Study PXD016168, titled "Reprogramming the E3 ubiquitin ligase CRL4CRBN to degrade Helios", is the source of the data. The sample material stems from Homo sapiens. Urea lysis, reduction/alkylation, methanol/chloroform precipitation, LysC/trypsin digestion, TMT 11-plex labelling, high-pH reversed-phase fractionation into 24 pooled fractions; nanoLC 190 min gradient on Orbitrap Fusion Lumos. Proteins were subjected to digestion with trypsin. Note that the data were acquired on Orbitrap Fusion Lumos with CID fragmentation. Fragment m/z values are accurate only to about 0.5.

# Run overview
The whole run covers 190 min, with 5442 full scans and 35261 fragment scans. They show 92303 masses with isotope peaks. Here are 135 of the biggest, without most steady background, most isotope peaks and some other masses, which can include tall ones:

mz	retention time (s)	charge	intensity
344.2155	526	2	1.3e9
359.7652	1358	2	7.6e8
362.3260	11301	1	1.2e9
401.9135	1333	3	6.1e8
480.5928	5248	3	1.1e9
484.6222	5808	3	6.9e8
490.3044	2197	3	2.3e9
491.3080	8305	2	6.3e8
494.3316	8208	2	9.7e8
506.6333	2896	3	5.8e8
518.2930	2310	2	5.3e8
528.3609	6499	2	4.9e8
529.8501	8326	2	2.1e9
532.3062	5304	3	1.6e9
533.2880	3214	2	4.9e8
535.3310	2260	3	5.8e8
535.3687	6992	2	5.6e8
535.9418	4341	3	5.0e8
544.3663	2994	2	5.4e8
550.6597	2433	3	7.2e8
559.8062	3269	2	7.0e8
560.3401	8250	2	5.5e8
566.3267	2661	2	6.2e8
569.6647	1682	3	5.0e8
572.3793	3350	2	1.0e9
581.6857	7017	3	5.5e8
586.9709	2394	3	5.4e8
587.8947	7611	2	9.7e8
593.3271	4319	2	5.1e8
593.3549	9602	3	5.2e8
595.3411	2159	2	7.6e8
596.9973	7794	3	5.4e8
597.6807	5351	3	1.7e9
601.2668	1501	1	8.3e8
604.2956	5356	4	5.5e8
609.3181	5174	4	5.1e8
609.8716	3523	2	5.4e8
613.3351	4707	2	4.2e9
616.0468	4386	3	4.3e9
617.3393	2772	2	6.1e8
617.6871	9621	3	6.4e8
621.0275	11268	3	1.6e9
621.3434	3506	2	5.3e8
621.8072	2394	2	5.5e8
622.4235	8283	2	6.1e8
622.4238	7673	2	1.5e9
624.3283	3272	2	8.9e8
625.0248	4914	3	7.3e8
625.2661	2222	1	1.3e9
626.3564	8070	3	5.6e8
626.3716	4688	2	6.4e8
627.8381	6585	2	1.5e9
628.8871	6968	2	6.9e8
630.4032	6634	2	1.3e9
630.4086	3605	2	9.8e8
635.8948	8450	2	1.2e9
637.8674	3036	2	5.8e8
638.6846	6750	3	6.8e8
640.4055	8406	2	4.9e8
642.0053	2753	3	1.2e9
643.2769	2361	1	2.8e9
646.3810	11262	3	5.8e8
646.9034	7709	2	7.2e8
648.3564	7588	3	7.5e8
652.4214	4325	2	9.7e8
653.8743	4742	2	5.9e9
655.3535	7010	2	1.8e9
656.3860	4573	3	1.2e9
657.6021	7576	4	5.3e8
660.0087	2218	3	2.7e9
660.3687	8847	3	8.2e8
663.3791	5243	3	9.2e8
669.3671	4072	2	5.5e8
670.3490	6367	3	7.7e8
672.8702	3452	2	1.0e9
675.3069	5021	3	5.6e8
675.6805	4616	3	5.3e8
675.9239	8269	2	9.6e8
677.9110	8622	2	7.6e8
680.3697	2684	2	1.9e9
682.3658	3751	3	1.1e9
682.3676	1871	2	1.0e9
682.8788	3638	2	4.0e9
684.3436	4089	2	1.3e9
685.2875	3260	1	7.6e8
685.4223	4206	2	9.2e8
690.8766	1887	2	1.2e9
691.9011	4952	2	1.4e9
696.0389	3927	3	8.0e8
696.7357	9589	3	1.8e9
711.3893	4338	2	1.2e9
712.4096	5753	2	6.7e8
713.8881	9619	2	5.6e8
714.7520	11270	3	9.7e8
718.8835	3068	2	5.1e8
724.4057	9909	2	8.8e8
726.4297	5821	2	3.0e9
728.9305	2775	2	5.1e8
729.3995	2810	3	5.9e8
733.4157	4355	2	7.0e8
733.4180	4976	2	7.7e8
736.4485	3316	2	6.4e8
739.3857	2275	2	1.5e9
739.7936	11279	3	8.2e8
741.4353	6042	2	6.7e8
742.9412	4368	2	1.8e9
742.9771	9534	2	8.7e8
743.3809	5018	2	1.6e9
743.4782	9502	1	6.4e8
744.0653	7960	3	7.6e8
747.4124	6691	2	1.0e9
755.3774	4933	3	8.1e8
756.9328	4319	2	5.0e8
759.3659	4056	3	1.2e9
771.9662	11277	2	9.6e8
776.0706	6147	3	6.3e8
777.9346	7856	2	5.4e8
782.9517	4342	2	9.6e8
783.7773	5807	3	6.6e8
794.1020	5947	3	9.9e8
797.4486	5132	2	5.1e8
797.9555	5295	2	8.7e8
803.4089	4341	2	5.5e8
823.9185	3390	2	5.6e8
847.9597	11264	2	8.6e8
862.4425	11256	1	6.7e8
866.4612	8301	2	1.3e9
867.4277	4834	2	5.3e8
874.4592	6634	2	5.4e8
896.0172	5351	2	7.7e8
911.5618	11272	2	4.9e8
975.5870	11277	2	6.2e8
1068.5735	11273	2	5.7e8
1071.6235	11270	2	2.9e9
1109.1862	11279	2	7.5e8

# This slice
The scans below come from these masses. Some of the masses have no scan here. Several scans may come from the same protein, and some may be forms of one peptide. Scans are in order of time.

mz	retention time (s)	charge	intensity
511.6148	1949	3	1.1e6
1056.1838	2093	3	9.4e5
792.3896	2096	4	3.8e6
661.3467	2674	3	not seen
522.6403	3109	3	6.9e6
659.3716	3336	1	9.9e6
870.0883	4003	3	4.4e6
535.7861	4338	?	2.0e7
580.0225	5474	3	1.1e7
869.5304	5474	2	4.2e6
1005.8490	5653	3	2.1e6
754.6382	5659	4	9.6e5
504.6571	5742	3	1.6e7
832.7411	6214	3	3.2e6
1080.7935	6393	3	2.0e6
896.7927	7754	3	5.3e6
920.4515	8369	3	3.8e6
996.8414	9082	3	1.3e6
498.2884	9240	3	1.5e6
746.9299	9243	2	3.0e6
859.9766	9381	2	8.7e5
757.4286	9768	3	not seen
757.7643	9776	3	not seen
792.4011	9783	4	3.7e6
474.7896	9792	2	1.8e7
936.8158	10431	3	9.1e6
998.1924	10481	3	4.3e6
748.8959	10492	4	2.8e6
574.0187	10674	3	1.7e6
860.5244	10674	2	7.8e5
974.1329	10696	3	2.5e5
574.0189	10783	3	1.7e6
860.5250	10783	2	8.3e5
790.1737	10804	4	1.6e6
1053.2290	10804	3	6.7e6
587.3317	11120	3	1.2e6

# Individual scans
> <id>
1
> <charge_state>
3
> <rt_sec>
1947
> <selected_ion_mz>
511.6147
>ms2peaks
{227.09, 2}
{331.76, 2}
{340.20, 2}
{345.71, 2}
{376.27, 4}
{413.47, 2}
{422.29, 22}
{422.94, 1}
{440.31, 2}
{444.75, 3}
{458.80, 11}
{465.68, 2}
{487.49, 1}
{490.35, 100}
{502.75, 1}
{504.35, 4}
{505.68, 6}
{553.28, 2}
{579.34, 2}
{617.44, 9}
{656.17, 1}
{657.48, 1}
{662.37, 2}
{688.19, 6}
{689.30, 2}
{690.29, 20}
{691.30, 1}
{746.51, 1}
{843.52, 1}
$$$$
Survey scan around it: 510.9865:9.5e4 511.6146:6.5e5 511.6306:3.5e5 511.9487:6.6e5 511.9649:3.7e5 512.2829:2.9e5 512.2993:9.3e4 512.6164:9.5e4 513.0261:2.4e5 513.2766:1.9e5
Best candidate: [+229.1629]-C[+57.0215]YHPELQK[+229.1629]
Confidence: 0.99
Runners-up: nothing close
Protein: Histone-lysine N-methyltransferase 2C (KMT2C, Q8NEZ4)
Annotated peaks: y1+ 376.27, y5++ 422.29, b5++ 458.80, y6++ 490.35, y2+ 504.35, prec-H2O+++ 505.68, b2+ 553.28, b7++ 579.34, y3+ 617.44, b3+ 690.29, b3+ M+1 691.30, y4+ 746.51, y5+ 843.52

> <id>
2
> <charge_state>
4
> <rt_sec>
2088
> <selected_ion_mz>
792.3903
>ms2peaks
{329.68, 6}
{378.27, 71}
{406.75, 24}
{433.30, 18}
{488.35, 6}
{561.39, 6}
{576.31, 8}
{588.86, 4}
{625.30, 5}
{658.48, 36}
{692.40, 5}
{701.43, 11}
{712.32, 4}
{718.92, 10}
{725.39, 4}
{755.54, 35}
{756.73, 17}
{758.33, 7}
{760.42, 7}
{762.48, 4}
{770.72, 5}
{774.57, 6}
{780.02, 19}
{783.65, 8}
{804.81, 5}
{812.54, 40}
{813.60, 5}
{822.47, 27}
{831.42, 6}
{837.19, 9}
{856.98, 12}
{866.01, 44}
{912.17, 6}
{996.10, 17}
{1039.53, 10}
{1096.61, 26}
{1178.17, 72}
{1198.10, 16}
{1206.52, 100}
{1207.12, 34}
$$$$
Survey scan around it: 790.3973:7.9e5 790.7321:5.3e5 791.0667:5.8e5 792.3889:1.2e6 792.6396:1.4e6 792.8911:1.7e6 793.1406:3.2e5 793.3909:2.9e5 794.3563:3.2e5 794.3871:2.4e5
Best candidate: [+229.1629]-QSHQGQQQSYNQSPYSNYGPPQGK[+229.1629]
Confidence: 0.99
Runners-up: nothing close
Protein: Interleukin enhancer-binding factor 3 (ILF3, Q12906)
Annotated peaks: y4++ 329.68, y5++ 378.27, y6++ 406.75, y2+ 433.30, y7++ 488.35, y3+ 561.39, b8++ 576.31, y9++ 588.86, y4+ 658.48, b4-H2O+ 692.40, b10++ 701.43, y11++ 718.92, y5+ 755.54, y5+ M+1 756.73, b11++ 758.33, y12++ 762.48, y6+ 812.54, y6+ M+1 813.60, b12++ 822.47, b13-H2O++ 856.98, b13++ 866.01, b15++ 996.10, b16++ 1039.53, b17++ 1096.61, b18++ 1178.17, b19++ 1206.52

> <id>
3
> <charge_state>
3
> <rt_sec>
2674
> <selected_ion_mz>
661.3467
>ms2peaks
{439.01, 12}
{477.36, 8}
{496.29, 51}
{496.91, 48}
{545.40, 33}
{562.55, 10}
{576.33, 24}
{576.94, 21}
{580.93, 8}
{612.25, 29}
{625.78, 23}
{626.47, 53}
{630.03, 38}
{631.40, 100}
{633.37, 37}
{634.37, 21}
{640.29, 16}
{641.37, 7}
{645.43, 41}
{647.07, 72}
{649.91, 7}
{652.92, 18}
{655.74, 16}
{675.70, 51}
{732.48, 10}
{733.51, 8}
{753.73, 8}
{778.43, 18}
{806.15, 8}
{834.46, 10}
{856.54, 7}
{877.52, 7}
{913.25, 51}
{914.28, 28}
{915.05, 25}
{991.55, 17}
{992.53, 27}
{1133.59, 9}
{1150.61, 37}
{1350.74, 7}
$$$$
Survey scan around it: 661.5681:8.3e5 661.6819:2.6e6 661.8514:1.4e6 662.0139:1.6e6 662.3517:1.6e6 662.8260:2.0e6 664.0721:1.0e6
Best candidate: [+229.1629]-K[+229.1629]C[+57.0215]EDC[+57.0215]VVPYTPR
Confidence: 0.90
Runners-up: nothing close
Protein: WD repeat-containing protein 25 (WDR25, Q64LD2)
Annotated peaks: b3++ 439.01, y8++ or b4++ 496.29, b5++ 576.33, b6++ 625.78, y5+ 633.37, prec-H2O+++ 655.74, b7++ 675.70, y6+ 732.48, y8+ or b4+ 991.55, b5-H2O+ 1133.59

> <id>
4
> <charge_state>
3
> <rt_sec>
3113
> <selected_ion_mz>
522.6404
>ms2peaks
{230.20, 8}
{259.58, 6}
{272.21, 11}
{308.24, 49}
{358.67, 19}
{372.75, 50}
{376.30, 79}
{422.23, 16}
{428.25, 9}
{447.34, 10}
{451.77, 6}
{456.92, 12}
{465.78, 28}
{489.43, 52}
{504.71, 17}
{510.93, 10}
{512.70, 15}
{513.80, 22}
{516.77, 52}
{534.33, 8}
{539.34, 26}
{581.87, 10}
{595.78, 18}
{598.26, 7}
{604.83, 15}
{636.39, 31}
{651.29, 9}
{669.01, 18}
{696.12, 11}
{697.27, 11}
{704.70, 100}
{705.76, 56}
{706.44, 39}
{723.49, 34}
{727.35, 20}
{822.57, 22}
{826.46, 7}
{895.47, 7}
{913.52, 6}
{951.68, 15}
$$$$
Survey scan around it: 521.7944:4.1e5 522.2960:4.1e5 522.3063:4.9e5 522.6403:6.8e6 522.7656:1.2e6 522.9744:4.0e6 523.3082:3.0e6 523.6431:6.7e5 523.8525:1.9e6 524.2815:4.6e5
Best candidate: [+229.1629]-NRDEVSFIK[+229.1629]
Confidence: 0.99
Runners-up: nothing close
Protein: U11/U12 small nuclear ribonucleoprotein 25 kDa protein (SNRNP25, Q9BV90)
Annotated peaks: b3++ 308.24, b4++ 372.75, y1+ 376.30, b5++ 422.23, b6-H2O++ 456.92, b6++ 465.78, y2+ 489.43, prec-H2O+++ 516.77, b7++ 539.34, b8++ 595.78, b3-NH3+ 598.26, y3+ 636.39, y4+ 723.49, b4-NH3+ 727.35, y5+ 822.57, b5-NH3+ 826.46, b6-NH3+ 913.52, y6+ 951.68

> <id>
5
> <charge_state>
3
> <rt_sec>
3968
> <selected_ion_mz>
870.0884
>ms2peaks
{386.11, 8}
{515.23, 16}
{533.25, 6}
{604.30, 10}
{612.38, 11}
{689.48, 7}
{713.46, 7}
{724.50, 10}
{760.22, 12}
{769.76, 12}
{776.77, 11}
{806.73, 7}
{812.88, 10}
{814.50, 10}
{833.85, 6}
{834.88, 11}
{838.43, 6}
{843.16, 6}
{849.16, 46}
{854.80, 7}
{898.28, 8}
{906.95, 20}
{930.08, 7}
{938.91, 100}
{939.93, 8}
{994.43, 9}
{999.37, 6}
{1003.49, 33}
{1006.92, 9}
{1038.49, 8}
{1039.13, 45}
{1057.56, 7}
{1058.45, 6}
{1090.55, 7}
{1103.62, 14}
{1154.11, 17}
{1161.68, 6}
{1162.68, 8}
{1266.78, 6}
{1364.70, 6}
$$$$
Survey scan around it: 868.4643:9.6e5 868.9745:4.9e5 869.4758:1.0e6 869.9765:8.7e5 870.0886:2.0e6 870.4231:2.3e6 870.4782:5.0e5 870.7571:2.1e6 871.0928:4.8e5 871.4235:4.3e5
Best candidate: no peptide assigned

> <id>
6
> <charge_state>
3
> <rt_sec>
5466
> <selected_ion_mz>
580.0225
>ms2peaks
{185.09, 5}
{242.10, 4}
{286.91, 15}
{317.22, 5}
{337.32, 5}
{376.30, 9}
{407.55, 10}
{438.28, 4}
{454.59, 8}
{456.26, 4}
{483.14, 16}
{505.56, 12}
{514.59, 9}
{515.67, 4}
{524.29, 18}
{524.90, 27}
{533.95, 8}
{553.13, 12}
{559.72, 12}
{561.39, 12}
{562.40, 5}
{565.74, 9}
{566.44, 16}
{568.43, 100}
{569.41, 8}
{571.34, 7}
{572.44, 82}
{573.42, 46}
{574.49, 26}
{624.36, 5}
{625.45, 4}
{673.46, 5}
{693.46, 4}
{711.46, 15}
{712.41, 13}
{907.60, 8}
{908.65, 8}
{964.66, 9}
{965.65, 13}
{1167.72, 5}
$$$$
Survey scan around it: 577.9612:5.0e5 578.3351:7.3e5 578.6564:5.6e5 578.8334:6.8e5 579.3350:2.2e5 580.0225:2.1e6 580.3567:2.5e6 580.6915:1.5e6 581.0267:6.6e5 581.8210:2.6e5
Best candidate: [+229.1629]-SPPLSPVGTTPVK[+229.1629]
Confidence: 0.99
Runners-up: nothing close
Protein: Ashwin (C2orf49, Q9BVC5)
Annotated peaks: y3++ 286.91, b1+ 317.22, y4++ 337.32, y1+ 376.30, b7++ 454.59, b8++ 483.14, y8-H2O++ 505.56, y8++ 514.59, b9-H2O++ 524.29, y3+ 572.44, b4+ 624.36, y4+ 673.46, b5-H2O+ 693.46, b5+ or y12++ 711.46, b7+ 907.60, b8+ 964.66

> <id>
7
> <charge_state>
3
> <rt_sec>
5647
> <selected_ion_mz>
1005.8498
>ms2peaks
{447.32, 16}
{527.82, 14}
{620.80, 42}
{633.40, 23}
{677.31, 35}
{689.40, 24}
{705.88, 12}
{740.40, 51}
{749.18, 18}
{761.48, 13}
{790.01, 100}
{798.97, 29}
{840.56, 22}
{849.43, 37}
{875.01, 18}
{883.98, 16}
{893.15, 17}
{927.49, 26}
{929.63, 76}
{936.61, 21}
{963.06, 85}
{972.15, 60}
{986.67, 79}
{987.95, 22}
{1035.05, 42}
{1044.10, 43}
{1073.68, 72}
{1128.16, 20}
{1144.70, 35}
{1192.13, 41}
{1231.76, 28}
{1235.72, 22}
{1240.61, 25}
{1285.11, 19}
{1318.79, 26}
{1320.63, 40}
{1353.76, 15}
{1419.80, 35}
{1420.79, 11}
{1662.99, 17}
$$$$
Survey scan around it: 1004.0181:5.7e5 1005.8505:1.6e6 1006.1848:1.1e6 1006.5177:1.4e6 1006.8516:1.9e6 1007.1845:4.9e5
Best candidate: [+229.1629]-EC[+57.0215]VAPHMADIGSVTSSASGPAQSVAK[+229.1629]
Confidence: 0.99
Runners-up: nothing close
Protein: RRP12-like protein (RRP12, Q5JTH9)
Annotated peaks: y2+ 447.32, b7++ 527.82, b9++ 620.80, y4+ 633.40, b10++ 677.31, b4+ 689.40, b11++ 705.88, y5+ 761.48, b13-H2O++ 790.01, b13++ 798.97, b14-H2O++ 840.56, b14++ 849.43, b15-H2O++ 883.98, b15++ 893.15, b16-H2O++ 927.49, y7+ 929.63, b16++ 936.61, b17-H2O++ 963.06, b17++ 972.15, y8+ 986.67, b19-H2O++ 1035.05, b19++ 1044.10, y9+ 1073.68, b21++ 1128.16, y10+ 1144.70, b22++ 1192.13, y11+ 1231.76, b23++ 1235.72, b9+ 1240.61, b24++ 1285.11, y12+ 1318.79, b25++ 1320.63, b10+ 1353.76, y13+ 1419.80, y13+ M+1 1420.79, y16+ 1662.99

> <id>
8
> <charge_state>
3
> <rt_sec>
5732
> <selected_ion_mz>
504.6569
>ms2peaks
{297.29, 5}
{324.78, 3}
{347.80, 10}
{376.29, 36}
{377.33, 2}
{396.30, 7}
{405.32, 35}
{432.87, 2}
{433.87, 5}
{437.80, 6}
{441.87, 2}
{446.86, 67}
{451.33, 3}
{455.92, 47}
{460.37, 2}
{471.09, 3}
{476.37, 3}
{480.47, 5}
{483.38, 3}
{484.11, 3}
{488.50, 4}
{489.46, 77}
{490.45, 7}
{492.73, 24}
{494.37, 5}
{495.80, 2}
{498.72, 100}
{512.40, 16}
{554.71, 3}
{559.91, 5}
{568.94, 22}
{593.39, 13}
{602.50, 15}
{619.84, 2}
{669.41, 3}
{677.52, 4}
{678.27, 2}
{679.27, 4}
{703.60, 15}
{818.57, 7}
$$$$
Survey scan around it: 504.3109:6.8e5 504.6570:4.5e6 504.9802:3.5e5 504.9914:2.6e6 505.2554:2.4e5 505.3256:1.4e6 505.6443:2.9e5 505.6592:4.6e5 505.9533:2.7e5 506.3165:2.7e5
Best candidate: [+229.1629]-LLHTDTLLK[+229.1629]
Confidence: 0.99
Runners-up: nothing close
Protein: E3 ISG15--protein ligase HERC5 (HERC5, Q9UII4)
Annotated peaks: b3++ 297.29, b4++ 347.80, y1+ 376.29, y1+ M+1 377.33, b5-H2O++ 396.30, b5++ 405.32, b6-H2O++ 446.86, b6++ 455.92, y2+ 489.46, y2+ M+1 490.45, prec-H2O+++ 498.72, b7++ 512.40, b8-H2O++ 559.91, b8++ 568.94, b3+ 593.39, y3+ 602.50, y4+ 703.60, y5+ 818.57

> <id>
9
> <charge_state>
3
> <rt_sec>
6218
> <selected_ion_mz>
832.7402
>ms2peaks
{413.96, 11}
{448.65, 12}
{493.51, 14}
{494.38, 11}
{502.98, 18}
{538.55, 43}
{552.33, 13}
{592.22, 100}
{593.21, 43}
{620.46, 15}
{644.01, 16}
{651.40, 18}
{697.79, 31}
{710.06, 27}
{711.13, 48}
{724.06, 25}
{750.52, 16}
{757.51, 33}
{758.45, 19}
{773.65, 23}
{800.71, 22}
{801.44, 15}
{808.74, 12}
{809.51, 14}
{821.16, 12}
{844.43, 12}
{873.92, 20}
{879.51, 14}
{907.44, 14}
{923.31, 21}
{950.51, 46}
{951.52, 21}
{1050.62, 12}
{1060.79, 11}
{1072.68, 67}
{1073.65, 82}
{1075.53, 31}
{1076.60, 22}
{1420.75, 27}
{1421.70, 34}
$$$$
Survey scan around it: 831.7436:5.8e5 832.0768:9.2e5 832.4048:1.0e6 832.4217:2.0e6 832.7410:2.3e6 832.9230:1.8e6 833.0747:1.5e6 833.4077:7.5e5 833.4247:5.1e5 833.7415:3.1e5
Best candidate: [+229.1629]-YINHSC[+57.0215]APNC[+57.0215]VAEVVTFER isolated at M+1
Confidence: 0.98
Runners-up: nothing close
Protein: Histone-lysine N-methyltransferase 2C (KMT2C, Q8NEZ4)
Annotated peaks: b6++ 502.98, b7++ 538.55, y4+ 552.33, b3+ 620.46, b9++ 644.01, y5+ 651.40, y12++ 711.13, b10++ 724.06, y6+ 750.52, b4+ 757.51, b4+ M+1 758.45, b11++ 773.65, b12++ 808.74, b5+ 844.43, y7+ 879.51, b14++ 923.31, y8+ 950.51, y8+ M+1 951.52, b7+ 1075.53, b7+ M+1 1076.60, y12+ 1420.75

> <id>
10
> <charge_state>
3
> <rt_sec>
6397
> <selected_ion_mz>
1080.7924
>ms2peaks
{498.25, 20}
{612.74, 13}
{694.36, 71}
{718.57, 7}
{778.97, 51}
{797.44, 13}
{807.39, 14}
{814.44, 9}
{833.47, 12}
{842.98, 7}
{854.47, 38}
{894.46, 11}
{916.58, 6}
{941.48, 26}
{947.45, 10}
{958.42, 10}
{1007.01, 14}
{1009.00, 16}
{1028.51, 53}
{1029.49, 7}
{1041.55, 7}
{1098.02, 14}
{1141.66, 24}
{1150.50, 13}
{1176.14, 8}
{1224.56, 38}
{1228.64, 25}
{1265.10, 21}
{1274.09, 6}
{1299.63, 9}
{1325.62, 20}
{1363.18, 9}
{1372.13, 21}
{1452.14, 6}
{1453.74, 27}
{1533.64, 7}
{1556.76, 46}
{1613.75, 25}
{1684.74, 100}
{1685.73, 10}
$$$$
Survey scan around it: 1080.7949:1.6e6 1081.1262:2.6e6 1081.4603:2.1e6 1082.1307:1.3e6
Best candidate: [+229.1629]-C[+57.0215]EWQNNYTQC[+57.0215]APC[+57.0215]ASLSSC[+57.0215]PVC[+57.0215]YR
Confidence: 0.99
Runners-up: nothing close
Protein: Histone-lysine N-methyltransferase 2C (KMT2C, Q8NEZ4)
Annotated peaks: y3+ 498.25, y5+ 694.36, y13++ 778.97, b10++ 807.39, y14++ 814.44, b4+ 833.47, b11++ 842.98, y6+ 854.47, y15++ 894.46, y7+ 941.48, b5+ 947.45, y16++ 958.42, b14++ 1007.01, y17++ 1009.00, y8+ 1028.51, y8+ M+1 1029.49, b15-H2O++ 1041.55, b16-H2O++ 1098.02, y9+ 1141.66, b17++ 1150.50, b7+ 1224.56, y10+ 1228.64, b19-H2O++ 1265.10, b19++ 1274.09, y11+ 1299.63, b8+ 1325.62, b21-H2O++ 1363.18, b21++ 1372.13, b22++ 1452.14, b9+ 1453.74, b23++ 1533.64, y13+ 1556.76, b10+ 1613.75, b11+ 1684.74, b11+ M+1 1685.73

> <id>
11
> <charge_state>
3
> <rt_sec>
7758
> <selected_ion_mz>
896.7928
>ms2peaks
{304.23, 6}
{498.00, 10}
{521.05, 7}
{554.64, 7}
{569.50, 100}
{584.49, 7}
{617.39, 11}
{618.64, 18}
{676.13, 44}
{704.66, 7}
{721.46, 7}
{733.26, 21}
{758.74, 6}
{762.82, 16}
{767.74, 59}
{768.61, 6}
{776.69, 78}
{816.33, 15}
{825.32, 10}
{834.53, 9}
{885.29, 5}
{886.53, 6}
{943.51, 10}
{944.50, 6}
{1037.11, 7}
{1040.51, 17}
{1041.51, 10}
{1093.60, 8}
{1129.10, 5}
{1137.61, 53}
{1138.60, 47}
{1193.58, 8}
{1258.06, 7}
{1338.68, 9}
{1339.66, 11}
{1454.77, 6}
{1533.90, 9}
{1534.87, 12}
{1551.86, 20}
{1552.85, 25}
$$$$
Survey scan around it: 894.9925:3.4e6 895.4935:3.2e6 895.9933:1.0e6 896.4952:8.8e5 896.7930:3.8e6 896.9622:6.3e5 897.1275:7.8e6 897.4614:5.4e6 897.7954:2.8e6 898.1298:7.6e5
Best candidate: [+229.1629]-QLLHLC[+57.0215]LQDGGSPPGPGDLAEER
Confidence: 0.99
Runners-up: nothing close
Protein: Signal-induced proliferation-associated protein 1 (SIPA1, Q96FS4)
Annotated peaks: y2+ 304.23, b6++ 498.00, y10++ 521.05, b7++ 554.64, y11++ 569.50, b3+ 584.49, y5+ 617.39, b8++ 618.64, b9++ 676.13, b4+ 721.46, b11++ 733.26, b12-H2O++ 767.74, b12++ 776.69, b13-H2O++ or b13-NH3++ 816.33, b13++ 825.32, b5+ 834.53, y8+ 886.53, y9+ 943.51, y9+ M+1 944.50, y10+ 1040.51, y10+ M+1 1041.51, y11+ 1137.61, y11+ M+1 1138.60, b21++ 1193.58, b22++ 1258.06, y14+ 1338.68, b12-H2O+ 1533.90, b12-NH3+ 1534.87, b12+ 1551.86

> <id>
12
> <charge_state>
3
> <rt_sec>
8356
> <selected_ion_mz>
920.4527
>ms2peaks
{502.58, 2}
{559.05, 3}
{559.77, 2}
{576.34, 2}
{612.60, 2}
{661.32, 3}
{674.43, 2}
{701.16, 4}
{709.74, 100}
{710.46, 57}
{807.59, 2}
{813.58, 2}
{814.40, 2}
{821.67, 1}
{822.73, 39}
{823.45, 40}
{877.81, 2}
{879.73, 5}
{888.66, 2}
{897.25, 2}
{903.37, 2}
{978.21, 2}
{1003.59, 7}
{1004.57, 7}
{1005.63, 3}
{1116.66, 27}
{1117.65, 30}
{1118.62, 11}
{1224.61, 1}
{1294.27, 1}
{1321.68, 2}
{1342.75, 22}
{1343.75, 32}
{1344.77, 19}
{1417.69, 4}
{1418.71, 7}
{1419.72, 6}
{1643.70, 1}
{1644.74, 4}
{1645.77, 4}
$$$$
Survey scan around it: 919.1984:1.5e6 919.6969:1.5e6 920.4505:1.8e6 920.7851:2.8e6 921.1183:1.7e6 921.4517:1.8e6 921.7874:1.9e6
Best candidate: [+229.1629]-SDIETLDIPEPPPNSGYEC[+57.0215]QLR
Confidence: 0.90
Runners-up: nothing close
Protein: Ubiquitin domain-containing protein 2 (UBTD2, Q8WUN7)
Annotated peaks: b8++ 559.05, y4+ 576.34, b4+ 674.43, y12++ 709.74, y14++ 822.73, b6+ 888.66, b7+ 1003.59, b8+ 1116.66, b10+ 1342.75, y12+ 1417.69

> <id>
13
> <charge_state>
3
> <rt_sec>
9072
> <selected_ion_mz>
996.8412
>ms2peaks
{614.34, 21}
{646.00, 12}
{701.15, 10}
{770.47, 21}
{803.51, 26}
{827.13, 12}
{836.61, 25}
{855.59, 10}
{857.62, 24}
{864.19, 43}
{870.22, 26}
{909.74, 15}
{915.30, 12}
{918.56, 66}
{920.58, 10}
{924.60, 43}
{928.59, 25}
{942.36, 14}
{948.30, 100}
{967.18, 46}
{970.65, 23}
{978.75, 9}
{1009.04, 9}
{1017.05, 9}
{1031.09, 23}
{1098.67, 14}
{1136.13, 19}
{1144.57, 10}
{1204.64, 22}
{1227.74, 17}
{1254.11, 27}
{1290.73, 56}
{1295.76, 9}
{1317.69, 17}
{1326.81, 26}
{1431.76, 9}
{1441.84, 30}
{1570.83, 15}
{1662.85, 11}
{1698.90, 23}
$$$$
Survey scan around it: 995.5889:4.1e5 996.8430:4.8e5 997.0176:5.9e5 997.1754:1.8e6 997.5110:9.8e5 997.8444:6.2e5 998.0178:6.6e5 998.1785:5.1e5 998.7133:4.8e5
Best candidate: [+229.1629]-WSGPLSLQEVDEQPQHPLHVTYAGA
Confidence: 0.99
Runners-up: nothing close
Protein: Phosphatidylethanolamine-binding protein 1 (PEBP1, P30086)
Annotated peaks: y12++ 646.00, y13-H2O++ 701.15, b5+ 770.47, b19+++ 803.51, b20+++ 836.61, b6+ 857.62, b21+++ 870.22, b22+++ 924.60, y9+ 928.59, b23+++ 948.30, b24+++ 967.18, b7+ 970.65, b16++ 1031.09, b8+ 1098.67, b18++ 1136.13, b19++ 1204.64, b9+ 1227.74, b20++ 1254.11, y12+ 1290.73, b21-H2O++ 1295.76, b10+ 1326.81, b11+ 1441.84, b12+ 1570.83, y15+ 1662.85, b13+ 1698.90

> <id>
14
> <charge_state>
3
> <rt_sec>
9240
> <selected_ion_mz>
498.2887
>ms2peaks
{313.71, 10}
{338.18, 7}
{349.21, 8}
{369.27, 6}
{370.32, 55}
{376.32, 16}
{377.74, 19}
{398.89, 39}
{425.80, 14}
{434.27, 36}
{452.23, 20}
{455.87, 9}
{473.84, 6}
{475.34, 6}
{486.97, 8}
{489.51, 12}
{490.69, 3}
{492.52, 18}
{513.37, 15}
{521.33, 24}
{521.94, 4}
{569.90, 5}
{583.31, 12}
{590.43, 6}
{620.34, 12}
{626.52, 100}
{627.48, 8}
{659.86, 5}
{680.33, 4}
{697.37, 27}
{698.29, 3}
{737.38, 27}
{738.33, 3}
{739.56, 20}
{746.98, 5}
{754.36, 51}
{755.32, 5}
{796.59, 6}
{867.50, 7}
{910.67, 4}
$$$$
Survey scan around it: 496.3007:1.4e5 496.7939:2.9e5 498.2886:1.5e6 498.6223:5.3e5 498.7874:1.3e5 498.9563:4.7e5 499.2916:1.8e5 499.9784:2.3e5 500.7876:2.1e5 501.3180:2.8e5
Best candidate: [+229.1629]-VALLIGNMNYR
Confidence: 0.99
Runners-up: nothing close
Protein: Mucosa-associated lymphoid tissue lymphoma translocation protein 1 (MALT1, Q9UDY8)
Annotated peaks: b4++ 313.71, y2+ 338.18, y5++ 349.21, b5++ 370.32, y6++ 377.74, b6++ 398.89, y7++ or y3-H2O+ 434.27, y3+ 452.23, b7++ 455.87, prec-H2O+++ 492.52, b3+ 513.37, b8++ 521.33, y4+ 583.31, b4+ 626.52, b4+ M+1 627.48, b10++ 659.86, y5-NH3+ 680.33, y5+ 697.37, y5+ M+1 698.29, y6-NH3+ 737.38, y6-NH3+ M+1 738.33, b5+ 739.56, y6+ 754.36, y6+ M+1 755.32, b6+ 796.59, y7+ 867.50, b7+ 910.67

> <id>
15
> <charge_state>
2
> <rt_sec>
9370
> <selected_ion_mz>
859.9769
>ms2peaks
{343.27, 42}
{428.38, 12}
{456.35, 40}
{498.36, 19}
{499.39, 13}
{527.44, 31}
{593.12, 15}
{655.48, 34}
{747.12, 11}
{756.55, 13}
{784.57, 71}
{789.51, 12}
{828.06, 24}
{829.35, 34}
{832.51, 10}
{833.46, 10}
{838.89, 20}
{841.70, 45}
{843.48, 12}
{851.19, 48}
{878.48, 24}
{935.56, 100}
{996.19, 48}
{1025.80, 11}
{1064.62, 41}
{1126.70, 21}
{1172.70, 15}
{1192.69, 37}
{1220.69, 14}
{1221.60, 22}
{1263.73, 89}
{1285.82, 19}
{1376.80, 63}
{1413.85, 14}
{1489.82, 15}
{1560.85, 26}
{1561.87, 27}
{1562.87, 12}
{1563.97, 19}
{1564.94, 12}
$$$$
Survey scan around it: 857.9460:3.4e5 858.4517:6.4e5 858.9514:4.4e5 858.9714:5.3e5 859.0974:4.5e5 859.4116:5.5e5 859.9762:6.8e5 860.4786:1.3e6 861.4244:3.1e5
Best candidate: [+229.1629]-LIAQEGPSFLQMR
Confidence: 0.99
Runners-up: nothing close
Protein: Zinc finger protein Rlf (RLF, Q13129)
Annotated peaks: b1+ 343.27, a2+ 428.38, b2+ 456.35, b3+ 527.44, b4+ 655.48, a5+ 756.55, b5+ 784.57, b6+ 841.70, prec-H2O++ 851.19, y7+ 878.48, y8+ 935.56, b8+ 1025.80, y9+ 1064.62, b9+ 1172.70, y10+ 1192.69, y11+ 1263.73, b10+ 1285.82, y12+ 1376.80, b11+ 1413.85

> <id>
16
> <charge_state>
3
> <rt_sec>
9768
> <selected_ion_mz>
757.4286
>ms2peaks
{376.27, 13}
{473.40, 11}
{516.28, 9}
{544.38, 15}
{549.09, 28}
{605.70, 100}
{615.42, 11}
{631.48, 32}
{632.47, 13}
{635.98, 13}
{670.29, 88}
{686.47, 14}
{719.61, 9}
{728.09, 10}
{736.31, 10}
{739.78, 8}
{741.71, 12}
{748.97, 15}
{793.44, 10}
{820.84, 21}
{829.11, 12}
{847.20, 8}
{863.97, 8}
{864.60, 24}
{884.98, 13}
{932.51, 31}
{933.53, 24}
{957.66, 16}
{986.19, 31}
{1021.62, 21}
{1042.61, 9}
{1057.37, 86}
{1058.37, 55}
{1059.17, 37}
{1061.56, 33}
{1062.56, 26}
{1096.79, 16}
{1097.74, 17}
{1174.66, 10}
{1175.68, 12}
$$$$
Best candidate: [+229.1629]-AGWAAMDEIPVLRPSAK[+229.1629]
Confidence: 0.99
Runners-up: nothing close
Protein: Protein Jumonji (JARID2, Q92833)
Annotated peaks: y1+ 376.27, b3+ 544.38, y8++ 549.09, y9++ 605.70, b4+ 615.42, y4+ 631.48, y4+ M+1 632.47, y10++ 670.29, b5+ 686.47, y12++ 793.44, b13++ 820.84, y14++ 863.97, b7+ 932.51, b7+ M+1 933.53, b8+ 1061.56, b8+ M+1 1062.56, y8+ 1096.79, b9+ 1174.66

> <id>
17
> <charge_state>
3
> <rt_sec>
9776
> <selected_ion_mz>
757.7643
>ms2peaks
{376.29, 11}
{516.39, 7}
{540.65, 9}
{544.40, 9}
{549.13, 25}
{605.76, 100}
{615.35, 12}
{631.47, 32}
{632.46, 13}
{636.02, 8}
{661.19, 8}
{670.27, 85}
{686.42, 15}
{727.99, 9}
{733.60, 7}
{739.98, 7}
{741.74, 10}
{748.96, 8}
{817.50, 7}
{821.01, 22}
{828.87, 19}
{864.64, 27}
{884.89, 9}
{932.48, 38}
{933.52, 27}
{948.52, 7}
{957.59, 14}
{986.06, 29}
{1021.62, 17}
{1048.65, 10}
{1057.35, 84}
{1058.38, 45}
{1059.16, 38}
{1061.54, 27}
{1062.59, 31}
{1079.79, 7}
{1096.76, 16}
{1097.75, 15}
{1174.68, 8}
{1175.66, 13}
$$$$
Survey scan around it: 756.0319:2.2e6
Best candidate: [+229.1629]-AGWAAMDEIPVLRPSAK[+229.1629] isolated at M+1
Confidence: 0.99
Runners-up: nothing close
Protein: Protein Jumonji (JARID2, Q92833)
Annotated peaks: y1+ 376.29, b3+ 544.40, y8++ 549.13, y9++ 605.76, b4+ 615.35, y4+ 631.47, y4+ M+1 632.46, y10-H2O++ 661.19, y10++ 670.27, b5+ 686.42, b12-H2O++ 733.60, b6+ 817.50, y13++ 828.87, b7+ 932.48, b7+ M+1 933.52, b8+ 1061.54, y8-NH3+ 1079.79, y8+ 1096.76, b9+ 1174.68

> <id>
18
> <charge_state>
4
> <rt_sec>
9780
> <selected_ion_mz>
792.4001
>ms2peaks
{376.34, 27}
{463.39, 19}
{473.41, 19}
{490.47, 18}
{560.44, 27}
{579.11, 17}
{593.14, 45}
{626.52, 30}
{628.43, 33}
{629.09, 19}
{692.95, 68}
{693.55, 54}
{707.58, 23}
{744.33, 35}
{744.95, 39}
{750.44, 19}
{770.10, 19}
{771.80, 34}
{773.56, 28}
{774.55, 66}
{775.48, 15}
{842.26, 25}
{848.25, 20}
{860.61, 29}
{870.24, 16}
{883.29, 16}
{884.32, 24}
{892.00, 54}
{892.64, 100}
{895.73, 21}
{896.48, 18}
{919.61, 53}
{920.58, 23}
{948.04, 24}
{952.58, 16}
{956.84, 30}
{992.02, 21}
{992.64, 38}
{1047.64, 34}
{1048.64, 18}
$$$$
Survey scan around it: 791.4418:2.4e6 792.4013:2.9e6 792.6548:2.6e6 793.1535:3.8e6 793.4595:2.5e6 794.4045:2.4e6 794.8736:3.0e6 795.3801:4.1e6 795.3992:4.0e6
Best candidate: [+229.1629]-LFNISDQHAEPWVVSGC[+57.0215]HSFYSK[+229.1629]
Confidence: 0.99
Runners-up: nothing close
Protein: Anaphase-promoting complex subunit 7 (ANAPC7, Q9UJX3)
Annotated peaks: y1+ 376.34, y2+ 463.39, b2+ 490.47, b8++ 593.14, y3+ 626.52, b9++ 628.43, b10++ 692.95, y16+++ 707.58, y11++ or y17+++ 750.44, b18+++ 770.10, y4+ 773.56, y5+ 860.61, b13++ 884.32, y13++ 892.00, b6+ 919.61, b6+ M+1 920.58, y14++ 956.84, y15++ 992.02, b7+ 1047.64, b7+ M+1 1048.64

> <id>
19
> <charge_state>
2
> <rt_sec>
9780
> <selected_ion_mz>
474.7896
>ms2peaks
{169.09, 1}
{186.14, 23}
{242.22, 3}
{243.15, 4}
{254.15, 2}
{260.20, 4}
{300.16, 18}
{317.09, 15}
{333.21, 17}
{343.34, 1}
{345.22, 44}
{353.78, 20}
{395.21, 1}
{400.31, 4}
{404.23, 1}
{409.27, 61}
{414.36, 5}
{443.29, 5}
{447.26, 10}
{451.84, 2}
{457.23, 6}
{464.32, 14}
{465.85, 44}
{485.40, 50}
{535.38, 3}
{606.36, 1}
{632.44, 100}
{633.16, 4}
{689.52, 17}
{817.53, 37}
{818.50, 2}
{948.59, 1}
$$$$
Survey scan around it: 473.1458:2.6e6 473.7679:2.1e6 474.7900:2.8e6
Best candidate: [+229.1629]-LAAFGQL
Confidence: 0.99
Runners-up: nothing close
Protein: Interleukin enhancer-binding factor 3 (ILF3, Q12906)
Annotated peaks: y2-H2O+ 242.22, y2-NH3+ 243.15, y2+ 260.20, y3-NH3+ 300.16, y3+ 317.09, b1+ 343.34, b2+ 414.36, y4-NH3+ 447.26, y4+ 464.32, prec-H2O++ 465.85, b3+ 485.40, y5+ 535.38, b4+ 632.44, b5+ 689.52, b6+ 817.53, b6+ M+1 818.50

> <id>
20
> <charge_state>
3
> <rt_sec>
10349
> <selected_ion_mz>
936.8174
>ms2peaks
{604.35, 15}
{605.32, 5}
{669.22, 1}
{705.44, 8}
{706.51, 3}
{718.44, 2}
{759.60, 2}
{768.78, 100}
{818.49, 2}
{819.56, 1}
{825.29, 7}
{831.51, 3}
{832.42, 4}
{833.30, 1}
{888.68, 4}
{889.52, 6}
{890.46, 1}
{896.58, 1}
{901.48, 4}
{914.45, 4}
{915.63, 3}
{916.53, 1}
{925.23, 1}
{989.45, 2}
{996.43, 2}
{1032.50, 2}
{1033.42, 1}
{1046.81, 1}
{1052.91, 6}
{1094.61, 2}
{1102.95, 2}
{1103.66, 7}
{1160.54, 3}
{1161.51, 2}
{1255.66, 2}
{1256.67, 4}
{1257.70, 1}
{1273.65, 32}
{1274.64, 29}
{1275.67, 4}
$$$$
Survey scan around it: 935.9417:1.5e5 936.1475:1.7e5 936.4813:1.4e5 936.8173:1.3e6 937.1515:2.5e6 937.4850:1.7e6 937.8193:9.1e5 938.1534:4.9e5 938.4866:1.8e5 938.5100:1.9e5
Best candidate: NENPVDYTVQIPPSTTYAITPMK[+229.1629]
Confidence: 0.90
Runners-up: nothing close
Protein: Interleukin enhancer-binding factor 3 (ILF3, Q12906)
Annotated peaks: y3+ 604.35, y3+ M+1 605.32, y4+ 705.44, y4+ M+1 706.51, y12++ 768.78, b7+ 832.42, b7+ M+1 833.30, y6+ 889.52, y6+ M+1 890.46, b9+ 1032.50, b9+ M+1 1033.42, b10+ 1160.54, b10+ M+1 1161.51, b11-H2O+ 1255.66, b11+ 1273.65, b11+ M+1 1274.64

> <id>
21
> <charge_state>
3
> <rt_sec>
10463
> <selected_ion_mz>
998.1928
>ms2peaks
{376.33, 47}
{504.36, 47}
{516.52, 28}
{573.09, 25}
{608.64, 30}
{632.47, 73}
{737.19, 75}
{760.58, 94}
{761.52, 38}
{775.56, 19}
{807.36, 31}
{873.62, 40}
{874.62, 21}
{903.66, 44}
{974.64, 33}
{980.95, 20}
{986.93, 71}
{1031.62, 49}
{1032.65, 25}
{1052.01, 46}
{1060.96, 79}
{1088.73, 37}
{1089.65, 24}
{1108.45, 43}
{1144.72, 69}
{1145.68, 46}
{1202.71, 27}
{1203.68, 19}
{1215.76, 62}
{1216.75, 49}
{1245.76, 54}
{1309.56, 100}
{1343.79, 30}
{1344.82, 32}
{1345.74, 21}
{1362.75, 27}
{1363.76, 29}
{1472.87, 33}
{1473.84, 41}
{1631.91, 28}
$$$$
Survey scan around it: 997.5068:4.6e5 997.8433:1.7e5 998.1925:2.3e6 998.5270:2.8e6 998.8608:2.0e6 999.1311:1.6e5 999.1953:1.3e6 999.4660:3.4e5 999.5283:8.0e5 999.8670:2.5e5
Best candidate: [+229.1629]-IMSTLQGALAQESAC[+57.0215]NNTLQQQK[+229.1629]
Confidence: 0.99
Runners-up: nothing close
Protein: Mitotic checkpoint serine/threonine-protein kinase BUB1 beta (BUB1B, O60566)
Annotated peaks: y1+ 376.33, y2+ 504.36, b8++ 516.52, b9++ 573.09, y3+ 632.47, b12++ 737.19, y4+ 760.58, y4+ M+1 761.52, b5+ 775.56, y5+ 873.62, y5+ M+1 874.62, b6+ 903.66, y6+ 974.64, b8+ 1031.62, b8+ M+1 1032.65, b18++ 1060.96, y7+ 1088.73, y7+ M+1 1089.65, b9+ 1144.72, b9+ M+1 1145.68, y8+ 1202.71, y8+ M+1 1203.68, b10+ 1215.76, b22++ 1309.56, b11+ 1343.79, y9+ 1362.75, y9+ M+1 1363.76, b12+ 1472.87, y12-H2O+ 1631.91

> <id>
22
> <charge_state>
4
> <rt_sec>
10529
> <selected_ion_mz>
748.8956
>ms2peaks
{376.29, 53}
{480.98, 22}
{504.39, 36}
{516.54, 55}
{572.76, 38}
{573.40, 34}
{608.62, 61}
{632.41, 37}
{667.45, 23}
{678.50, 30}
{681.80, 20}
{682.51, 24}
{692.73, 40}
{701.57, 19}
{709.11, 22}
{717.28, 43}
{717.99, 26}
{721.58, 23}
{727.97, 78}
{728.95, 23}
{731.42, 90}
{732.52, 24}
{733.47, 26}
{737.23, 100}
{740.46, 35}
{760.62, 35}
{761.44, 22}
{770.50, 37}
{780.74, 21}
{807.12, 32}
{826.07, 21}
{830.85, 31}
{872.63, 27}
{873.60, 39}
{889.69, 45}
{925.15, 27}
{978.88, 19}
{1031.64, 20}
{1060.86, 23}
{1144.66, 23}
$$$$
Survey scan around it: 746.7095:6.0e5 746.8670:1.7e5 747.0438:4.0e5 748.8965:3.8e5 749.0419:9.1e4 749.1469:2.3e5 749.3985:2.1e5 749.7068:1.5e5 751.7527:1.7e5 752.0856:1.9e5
The same neutral mass as scan 21, at another charge. Shared peaks include scan 21's b9+, b12++, b18++, y1+, y2+, y3+, y4+ and y5+.
Best candidate: [+229.1629]-IMSTLQGALAQESAC[+57.0215]NNTLQQQK[+229.1629]
Confidence: 0.90
Runners-up: nothing close
Protein: Mitotic checkpoint serine/threonine-protein kinase BUB1 beta (BUB1B, O60566)
Annotated peaks: y1+ 376.29, b7++ 480.98, y2+ 504.39, y3+ 632.41, b12-H2O++ 727.97, b12++ 737.23, y4+ 760.62, b13++ 780.74, b14-H2O++ 807.12, y5+ 873.60, y13++ 889.69, y14++ 925.15, b8+ 1031.64, b18++ 1060.86, b9+ 1144.66

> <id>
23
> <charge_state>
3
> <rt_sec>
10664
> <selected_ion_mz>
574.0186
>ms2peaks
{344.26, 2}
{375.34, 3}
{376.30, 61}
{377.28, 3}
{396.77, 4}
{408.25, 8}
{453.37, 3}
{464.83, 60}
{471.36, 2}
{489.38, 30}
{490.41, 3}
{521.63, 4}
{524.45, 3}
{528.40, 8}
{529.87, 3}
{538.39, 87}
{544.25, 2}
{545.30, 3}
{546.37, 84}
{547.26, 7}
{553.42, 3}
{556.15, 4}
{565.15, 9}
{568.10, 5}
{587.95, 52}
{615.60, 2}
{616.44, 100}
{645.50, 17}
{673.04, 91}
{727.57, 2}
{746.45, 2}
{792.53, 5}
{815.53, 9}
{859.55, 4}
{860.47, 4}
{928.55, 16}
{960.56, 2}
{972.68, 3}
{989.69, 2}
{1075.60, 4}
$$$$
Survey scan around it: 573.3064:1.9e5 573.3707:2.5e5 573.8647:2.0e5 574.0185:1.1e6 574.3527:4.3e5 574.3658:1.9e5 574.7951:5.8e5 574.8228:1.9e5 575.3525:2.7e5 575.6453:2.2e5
Best candidate: [+229.1629]-ETNIQLFVGLK[+229.1629]
Confidence: 0.99
Runners-up: nothing close
Protein: Selenocysteine-specific elongation factor (EEFSEC, P57772)
Annotated peaks: y1+ 376.30, y1+ M+1 377.28, y5++ 396.77, b5++ 408.25, y6++ 453.37, b6++ 464.83, y2-H2O+ 471.36, y2+ 489.38, y2+ M+1 490.41, y3-H2O+ 528.40, b7++ 538.39, y3+ 546.37, y3+ M+1 547.26, y8-H2O++ or y8-NH3++ 565.15, b8++ 587.95, b9++ 616.44, y4+ 645.50, b10++ 673.04, y5+ 792.53, b5+ 815.53, b6+ 928.55, b7+ 1075.60

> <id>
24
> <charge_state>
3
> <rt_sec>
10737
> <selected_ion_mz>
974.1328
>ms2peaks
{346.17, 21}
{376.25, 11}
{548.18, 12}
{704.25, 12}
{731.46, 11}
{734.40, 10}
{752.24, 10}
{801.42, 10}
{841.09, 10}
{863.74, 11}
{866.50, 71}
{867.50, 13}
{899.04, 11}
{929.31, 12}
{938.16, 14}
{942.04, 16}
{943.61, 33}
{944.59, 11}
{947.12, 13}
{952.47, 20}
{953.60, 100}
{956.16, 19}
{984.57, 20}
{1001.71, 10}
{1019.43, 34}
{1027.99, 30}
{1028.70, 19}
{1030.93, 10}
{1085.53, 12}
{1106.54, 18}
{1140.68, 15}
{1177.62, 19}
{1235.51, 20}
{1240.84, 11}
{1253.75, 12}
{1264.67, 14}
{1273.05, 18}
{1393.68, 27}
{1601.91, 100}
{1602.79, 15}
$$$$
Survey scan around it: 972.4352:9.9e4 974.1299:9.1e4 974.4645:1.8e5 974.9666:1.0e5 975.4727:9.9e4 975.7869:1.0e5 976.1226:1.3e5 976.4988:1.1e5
Best candidate: [+229.1629]-SLNC[+57.0215]SGEEASESLM[+15.9949]NLSPFDMK[+229.1629]
Confidence: 0.90
Runners-up: nothing close
Protein: Phosphorylase b kinase regulatory subunit alpha, liver isoform (PHKA2, P46019)
Annotated peaks: y1+ 376.25, y5+ 866.50, y5+ M+1 867.50, y14-H2O++ 899.04, y6+ 953.60, b16++ 984.57, b17-H2O++ 1019.43, b17++ 1027.99, b8+ 1106.54, b9+ 1177.62, b10+ 1264.67, b21++ 1273.05, b11+ 1393.68

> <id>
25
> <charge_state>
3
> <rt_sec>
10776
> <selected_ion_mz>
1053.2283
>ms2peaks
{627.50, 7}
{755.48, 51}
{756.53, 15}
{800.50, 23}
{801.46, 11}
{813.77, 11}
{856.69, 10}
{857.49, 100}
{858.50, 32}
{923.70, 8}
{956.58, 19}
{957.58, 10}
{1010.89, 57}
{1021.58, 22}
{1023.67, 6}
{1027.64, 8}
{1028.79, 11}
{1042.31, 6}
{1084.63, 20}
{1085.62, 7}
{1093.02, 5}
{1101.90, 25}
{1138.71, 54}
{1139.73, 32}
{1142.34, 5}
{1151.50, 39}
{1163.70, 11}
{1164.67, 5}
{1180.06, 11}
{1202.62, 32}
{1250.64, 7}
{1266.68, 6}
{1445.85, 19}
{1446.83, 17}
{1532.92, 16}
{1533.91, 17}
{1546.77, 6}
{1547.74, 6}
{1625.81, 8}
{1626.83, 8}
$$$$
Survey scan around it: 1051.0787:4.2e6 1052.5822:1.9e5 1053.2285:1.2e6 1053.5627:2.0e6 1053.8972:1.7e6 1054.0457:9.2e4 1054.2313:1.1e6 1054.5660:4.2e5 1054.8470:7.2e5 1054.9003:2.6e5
Best candidate: [+229.1629]-GLGGLQPAQSPPLSPEDSLGAVGPASLEQR
Confidence: 0.90
Runners-up: nothing close
Protein: Reduced folate transporter (SLC19A1, P41440)
Annotated peaks: b5+ 627.50, b6+ 755.48, b6+ M+1 756.53, y7+ 800.50, y7+ M+1 801.46, y16++ 813.77, y8+ 857.49, y8+ M+1 858.50, b8+ 923.70, y9+ 956.58, y9+ M+1 957.58, y20++ 1010.89, a9+ 1023.67, y10+ 1027.64, b19-H2O++ 1028.79, y11+ 1084.63, y11+ M+1 1085.62, b21++ 1101.90, b10+ 1138.71, b10+ M+1 1139.73, b22-H2O++ 1142.34, b22++ 1151.50, b23++ 1180.06, b13+ 1445.85, b13+ M+1 1446.83, b14+ 1532.92, b14+ M+1 1533.91, y16+ 1625.81, y16+ M+1 1626.83

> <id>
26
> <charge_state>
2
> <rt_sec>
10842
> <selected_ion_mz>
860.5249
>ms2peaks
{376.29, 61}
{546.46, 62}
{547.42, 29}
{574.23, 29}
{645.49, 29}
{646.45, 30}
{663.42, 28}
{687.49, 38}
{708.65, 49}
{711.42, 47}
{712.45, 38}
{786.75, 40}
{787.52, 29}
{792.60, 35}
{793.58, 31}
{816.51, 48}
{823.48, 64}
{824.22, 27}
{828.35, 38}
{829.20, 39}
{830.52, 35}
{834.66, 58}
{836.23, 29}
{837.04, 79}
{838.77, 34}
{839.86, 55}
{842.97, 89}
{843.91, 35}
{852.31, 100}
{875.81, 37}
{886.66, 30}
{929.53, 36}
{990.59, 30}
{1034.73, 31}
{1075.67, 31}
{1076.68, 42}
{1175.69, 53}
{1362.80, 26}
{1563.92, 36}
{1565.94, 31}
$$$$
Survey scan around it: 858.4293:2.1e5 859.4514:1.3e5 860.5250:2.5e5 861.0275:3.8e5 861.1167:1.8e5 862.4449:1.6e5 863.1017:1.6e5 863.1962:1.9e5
The same neutral mass as scan 23, at another charge, but 3 min later. The peaks in common include scan 23's b7+, y1+, y4+ and y5+.
Best candidate: [+229.1629]-ETNIQLFVGLK[+229.1629]
Confidence: 0.99
Runners-up: nothing close
Protein: Selenocysteine-specific elongation factor (EEFSEC, P57772)
Annotated peaks: y1+ 376.29, y3+ or a3+ 546.46, b3+ or y8++ 574.23, y4+ 645.49, b4+ 687.49, y5+ 792.60, b7+ 1075.67

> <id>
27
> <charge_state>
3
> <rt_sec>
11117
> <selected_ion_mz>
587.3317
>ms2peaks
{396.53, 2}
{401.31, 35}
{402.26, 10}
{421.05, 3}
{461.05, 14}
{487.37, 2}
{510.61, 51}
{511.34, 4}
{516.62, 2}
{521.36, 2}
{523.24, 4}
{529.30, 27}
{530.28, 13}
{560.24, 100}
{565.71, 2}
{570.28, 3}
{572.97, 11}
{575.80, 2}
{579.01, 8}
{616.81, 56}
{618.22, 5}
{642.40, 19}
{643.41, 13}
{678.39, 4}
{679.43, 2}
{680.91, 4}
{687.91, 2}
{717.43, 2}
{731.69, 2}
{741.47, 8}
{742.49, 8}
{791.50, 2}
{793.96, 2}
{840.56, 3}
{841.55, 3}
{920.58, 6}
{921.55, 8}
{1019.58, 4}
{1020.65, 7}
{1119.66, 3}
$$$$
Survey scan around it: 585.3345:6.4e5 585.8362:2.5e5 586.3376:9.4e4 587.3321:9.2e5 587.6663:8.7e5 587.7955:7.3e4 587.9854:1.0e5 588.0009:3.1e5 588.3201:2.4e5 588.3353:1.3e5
Best candidate: [+229.1629]-TFAELEVVLQPER
Confidence: 0.99
Runners-up: nothing close
Protein: Zinc finger and BTB domain-containing protein 11 (ZBTB11, O95625)
Annotated peaks: y3+ 401.31, y3+ M+1 402.26, y7++ 421.05, b6++ 461.05, b7++ 510.61, y4-H2O+ 511.34, a3+ 521.36, y4+ 529.30, y4+ M+1 530.28, b8++ 560.24, b9++ 616.81, y5+ 642.40, b4+ 678.39, y6+ 741.47, b5+ 791.50, y7+ 840.56, b6+ 920.58, b7+ 1019.58

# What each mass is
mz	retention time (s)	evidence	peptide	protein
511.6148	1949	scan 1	[+229.1629]-C[+57.0215]YHPELQK[+229.1629]	KMT2C
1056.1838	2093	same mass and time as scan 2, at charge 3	[+229.1629]-QSHQGQQQSYNQSPYSNYGPPQGK[+229.1629]	ILF3
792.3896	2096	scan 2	[+229.1629]-QSHQGQQQSYNQSPYSNYGPPQGK[+229.1629]	ILF3
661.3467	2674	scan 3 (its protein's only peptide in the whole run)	[+229.1629]-K[+229.1629]C[+57.0215]EDC[+57.0215]VVPYTPR	WDR25 (rests on one peptide)
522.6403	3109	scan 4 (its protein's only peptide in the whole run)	[+229.1629]-NRDEVSFIK[+229.1629]	SNRNP25 (rests on one peptide)
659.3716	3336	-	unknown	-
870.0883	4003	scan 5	unknown	-
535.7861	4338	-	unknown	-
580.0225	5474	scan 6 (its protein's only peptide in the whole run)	[+229.1629]-SPPLSPVGTTPVK[+229.1629]	C2orf49 (rests on one peptide)
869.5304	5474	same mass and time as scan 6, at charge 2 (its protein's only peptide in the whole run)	[+229.1629]-SPPLSPVGTTPVK[+229.1629]	C2orf49 (rests on one peptide)
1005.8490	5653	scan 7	[+229.1629]-EC[+57.0215]VAPHMADIGSVTSSASGPAQSVAK[+229.1629]	RRP12
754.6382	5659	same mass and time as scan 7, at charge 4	[+229.1629]-EC[+57.0215]VAPHMADIGSVTSSASGPAQSVAK[+229.1629]	RRP12
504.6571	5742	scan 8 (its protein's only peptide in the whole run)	[+229.1629]-LLHTDTLLK[+229.1629]	HERC5 (rests on one peptide)
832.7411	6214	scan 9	[+229.1629]-YINHSC[+57.0215]APNC[+57.0215]VAEVVTFER isolated at M+1	KMT2C
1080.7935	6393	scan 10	[+229.1629]-C[+57.0215]EWQNNYTQC[+57.0215]APC[+57.0215]ASLSSC[+57.0215]PVC[+57.0215]YR	KMT2C
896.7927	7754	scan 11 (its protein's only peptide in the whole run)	[+229.1629]-QLLHLC[+57.0215]LQDGGSPPGPGDLAEER	SIPA1 (rests on one peptide)
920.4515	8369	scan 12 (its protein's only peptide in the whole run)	[+229.1629]-SDIETLDIPEPPPNSGYEC[+57.0215]QLR	UBTD2 (rests on one peptide)
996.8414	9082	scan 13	[+229.1629]-WSGPLSLQEVDEQPQHPLHVTYAGA	PEBP1
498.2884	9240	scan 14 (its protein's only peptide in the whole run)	[+229.1629]-VALLIGNMNYR	MALT1 (rests on one peptide)
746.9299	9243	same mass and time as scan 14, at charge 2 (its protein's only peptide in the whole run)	[+229.1629]-VALLIGNMNYR	MALT1 (rests on one peptide)
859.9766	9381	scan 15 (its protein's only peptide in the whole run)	[+229.1629]-LIAQEGPSFLQMR	RLF (rests on one peptide)
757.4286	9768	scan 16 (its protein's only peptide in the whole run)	[+229.1629]-AGWAAMDEIPVLRPSAK[+229.1629]	JARID2 (rests on one peptide)
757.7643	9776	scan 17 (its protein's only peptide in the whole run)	[+229.1629]-AGWAAMDEIPVLRPSAK[+229.1629] isolated at M+1	JARID2 (rests on one peptide)
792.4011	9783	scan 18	[+229.1629]-LFNISDQHAEPWVVSGC[+57.0215]HSFYSK[+229.1629]	ANAPC7
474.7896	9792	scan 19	[+229.1629]-LAAFGQL	ILF3
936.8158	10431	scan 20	NENPVDYTVQIPPSTTYAITPMK[+229.1629]	ILF3
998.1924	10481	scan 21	[+229.1629]-IMSTLQGALAQESAC[+57.0215]NNTLQQQK[+229.1629]	BUB1B
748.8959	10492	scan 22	[+229.1629]-IMSTLQGALAQESAC[+57.0215]NNTLQQQK[+229.1629]	BUB1B
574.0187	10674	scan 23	[+229.1629]-ETNIQLFVGLK[+229.1629]	EEFSEC
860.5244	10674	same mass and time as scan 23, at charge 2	[+229.1629]-ETNIQLFVGLK[+229.1629]	EEFSEC
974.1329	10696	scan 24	[+229.1629]-SLNC[+57.0215]SGEEASESLM[+15.9949]NLSPFDMK[+229.1629]	PHKA2
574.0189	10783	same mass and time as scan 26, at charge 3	[+229.1629]-ETNIQLFVGLK[+229.1629]	EEFSEC
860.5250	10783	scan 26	[+229.1629]-ETNIQLFVGLK[+229.1629]	EEFSEC
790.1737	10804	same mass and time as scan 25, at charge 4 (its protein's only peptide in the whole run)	[+229.1629]-GLGGLQPAQSPPLSPEDSLGAVGPASLEQR	SLC19A1 (rests on one peptide)
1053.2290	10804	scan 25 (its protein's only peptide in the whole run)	[+229.1629]-GLGGLQPAQSPPLSPEDSLGAVGPASLEQR	SLC19A1 (rests on one peptide)
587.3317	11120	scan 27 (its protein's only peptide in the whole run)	[+229.1629]-TFAELEVVLQPER	ZBTB11 (rests on one peptide)

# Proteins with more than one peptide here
- Scans 1, 9 and 10: 3 peptides of Histone-lysine N-methyltransferase 2C (KMT2C, Q8NEZ4). These scans cover residues 473-480, 1069-1092 and 4846-4864 of its 4911 residues.
- Scans 2, 19 and 20: 3 peptides of Interleukin enhancer-binding factor 3 (ILF3, Q12906). These scans cover residues 324-330, 349-371 and 750-773 of its 894 residues.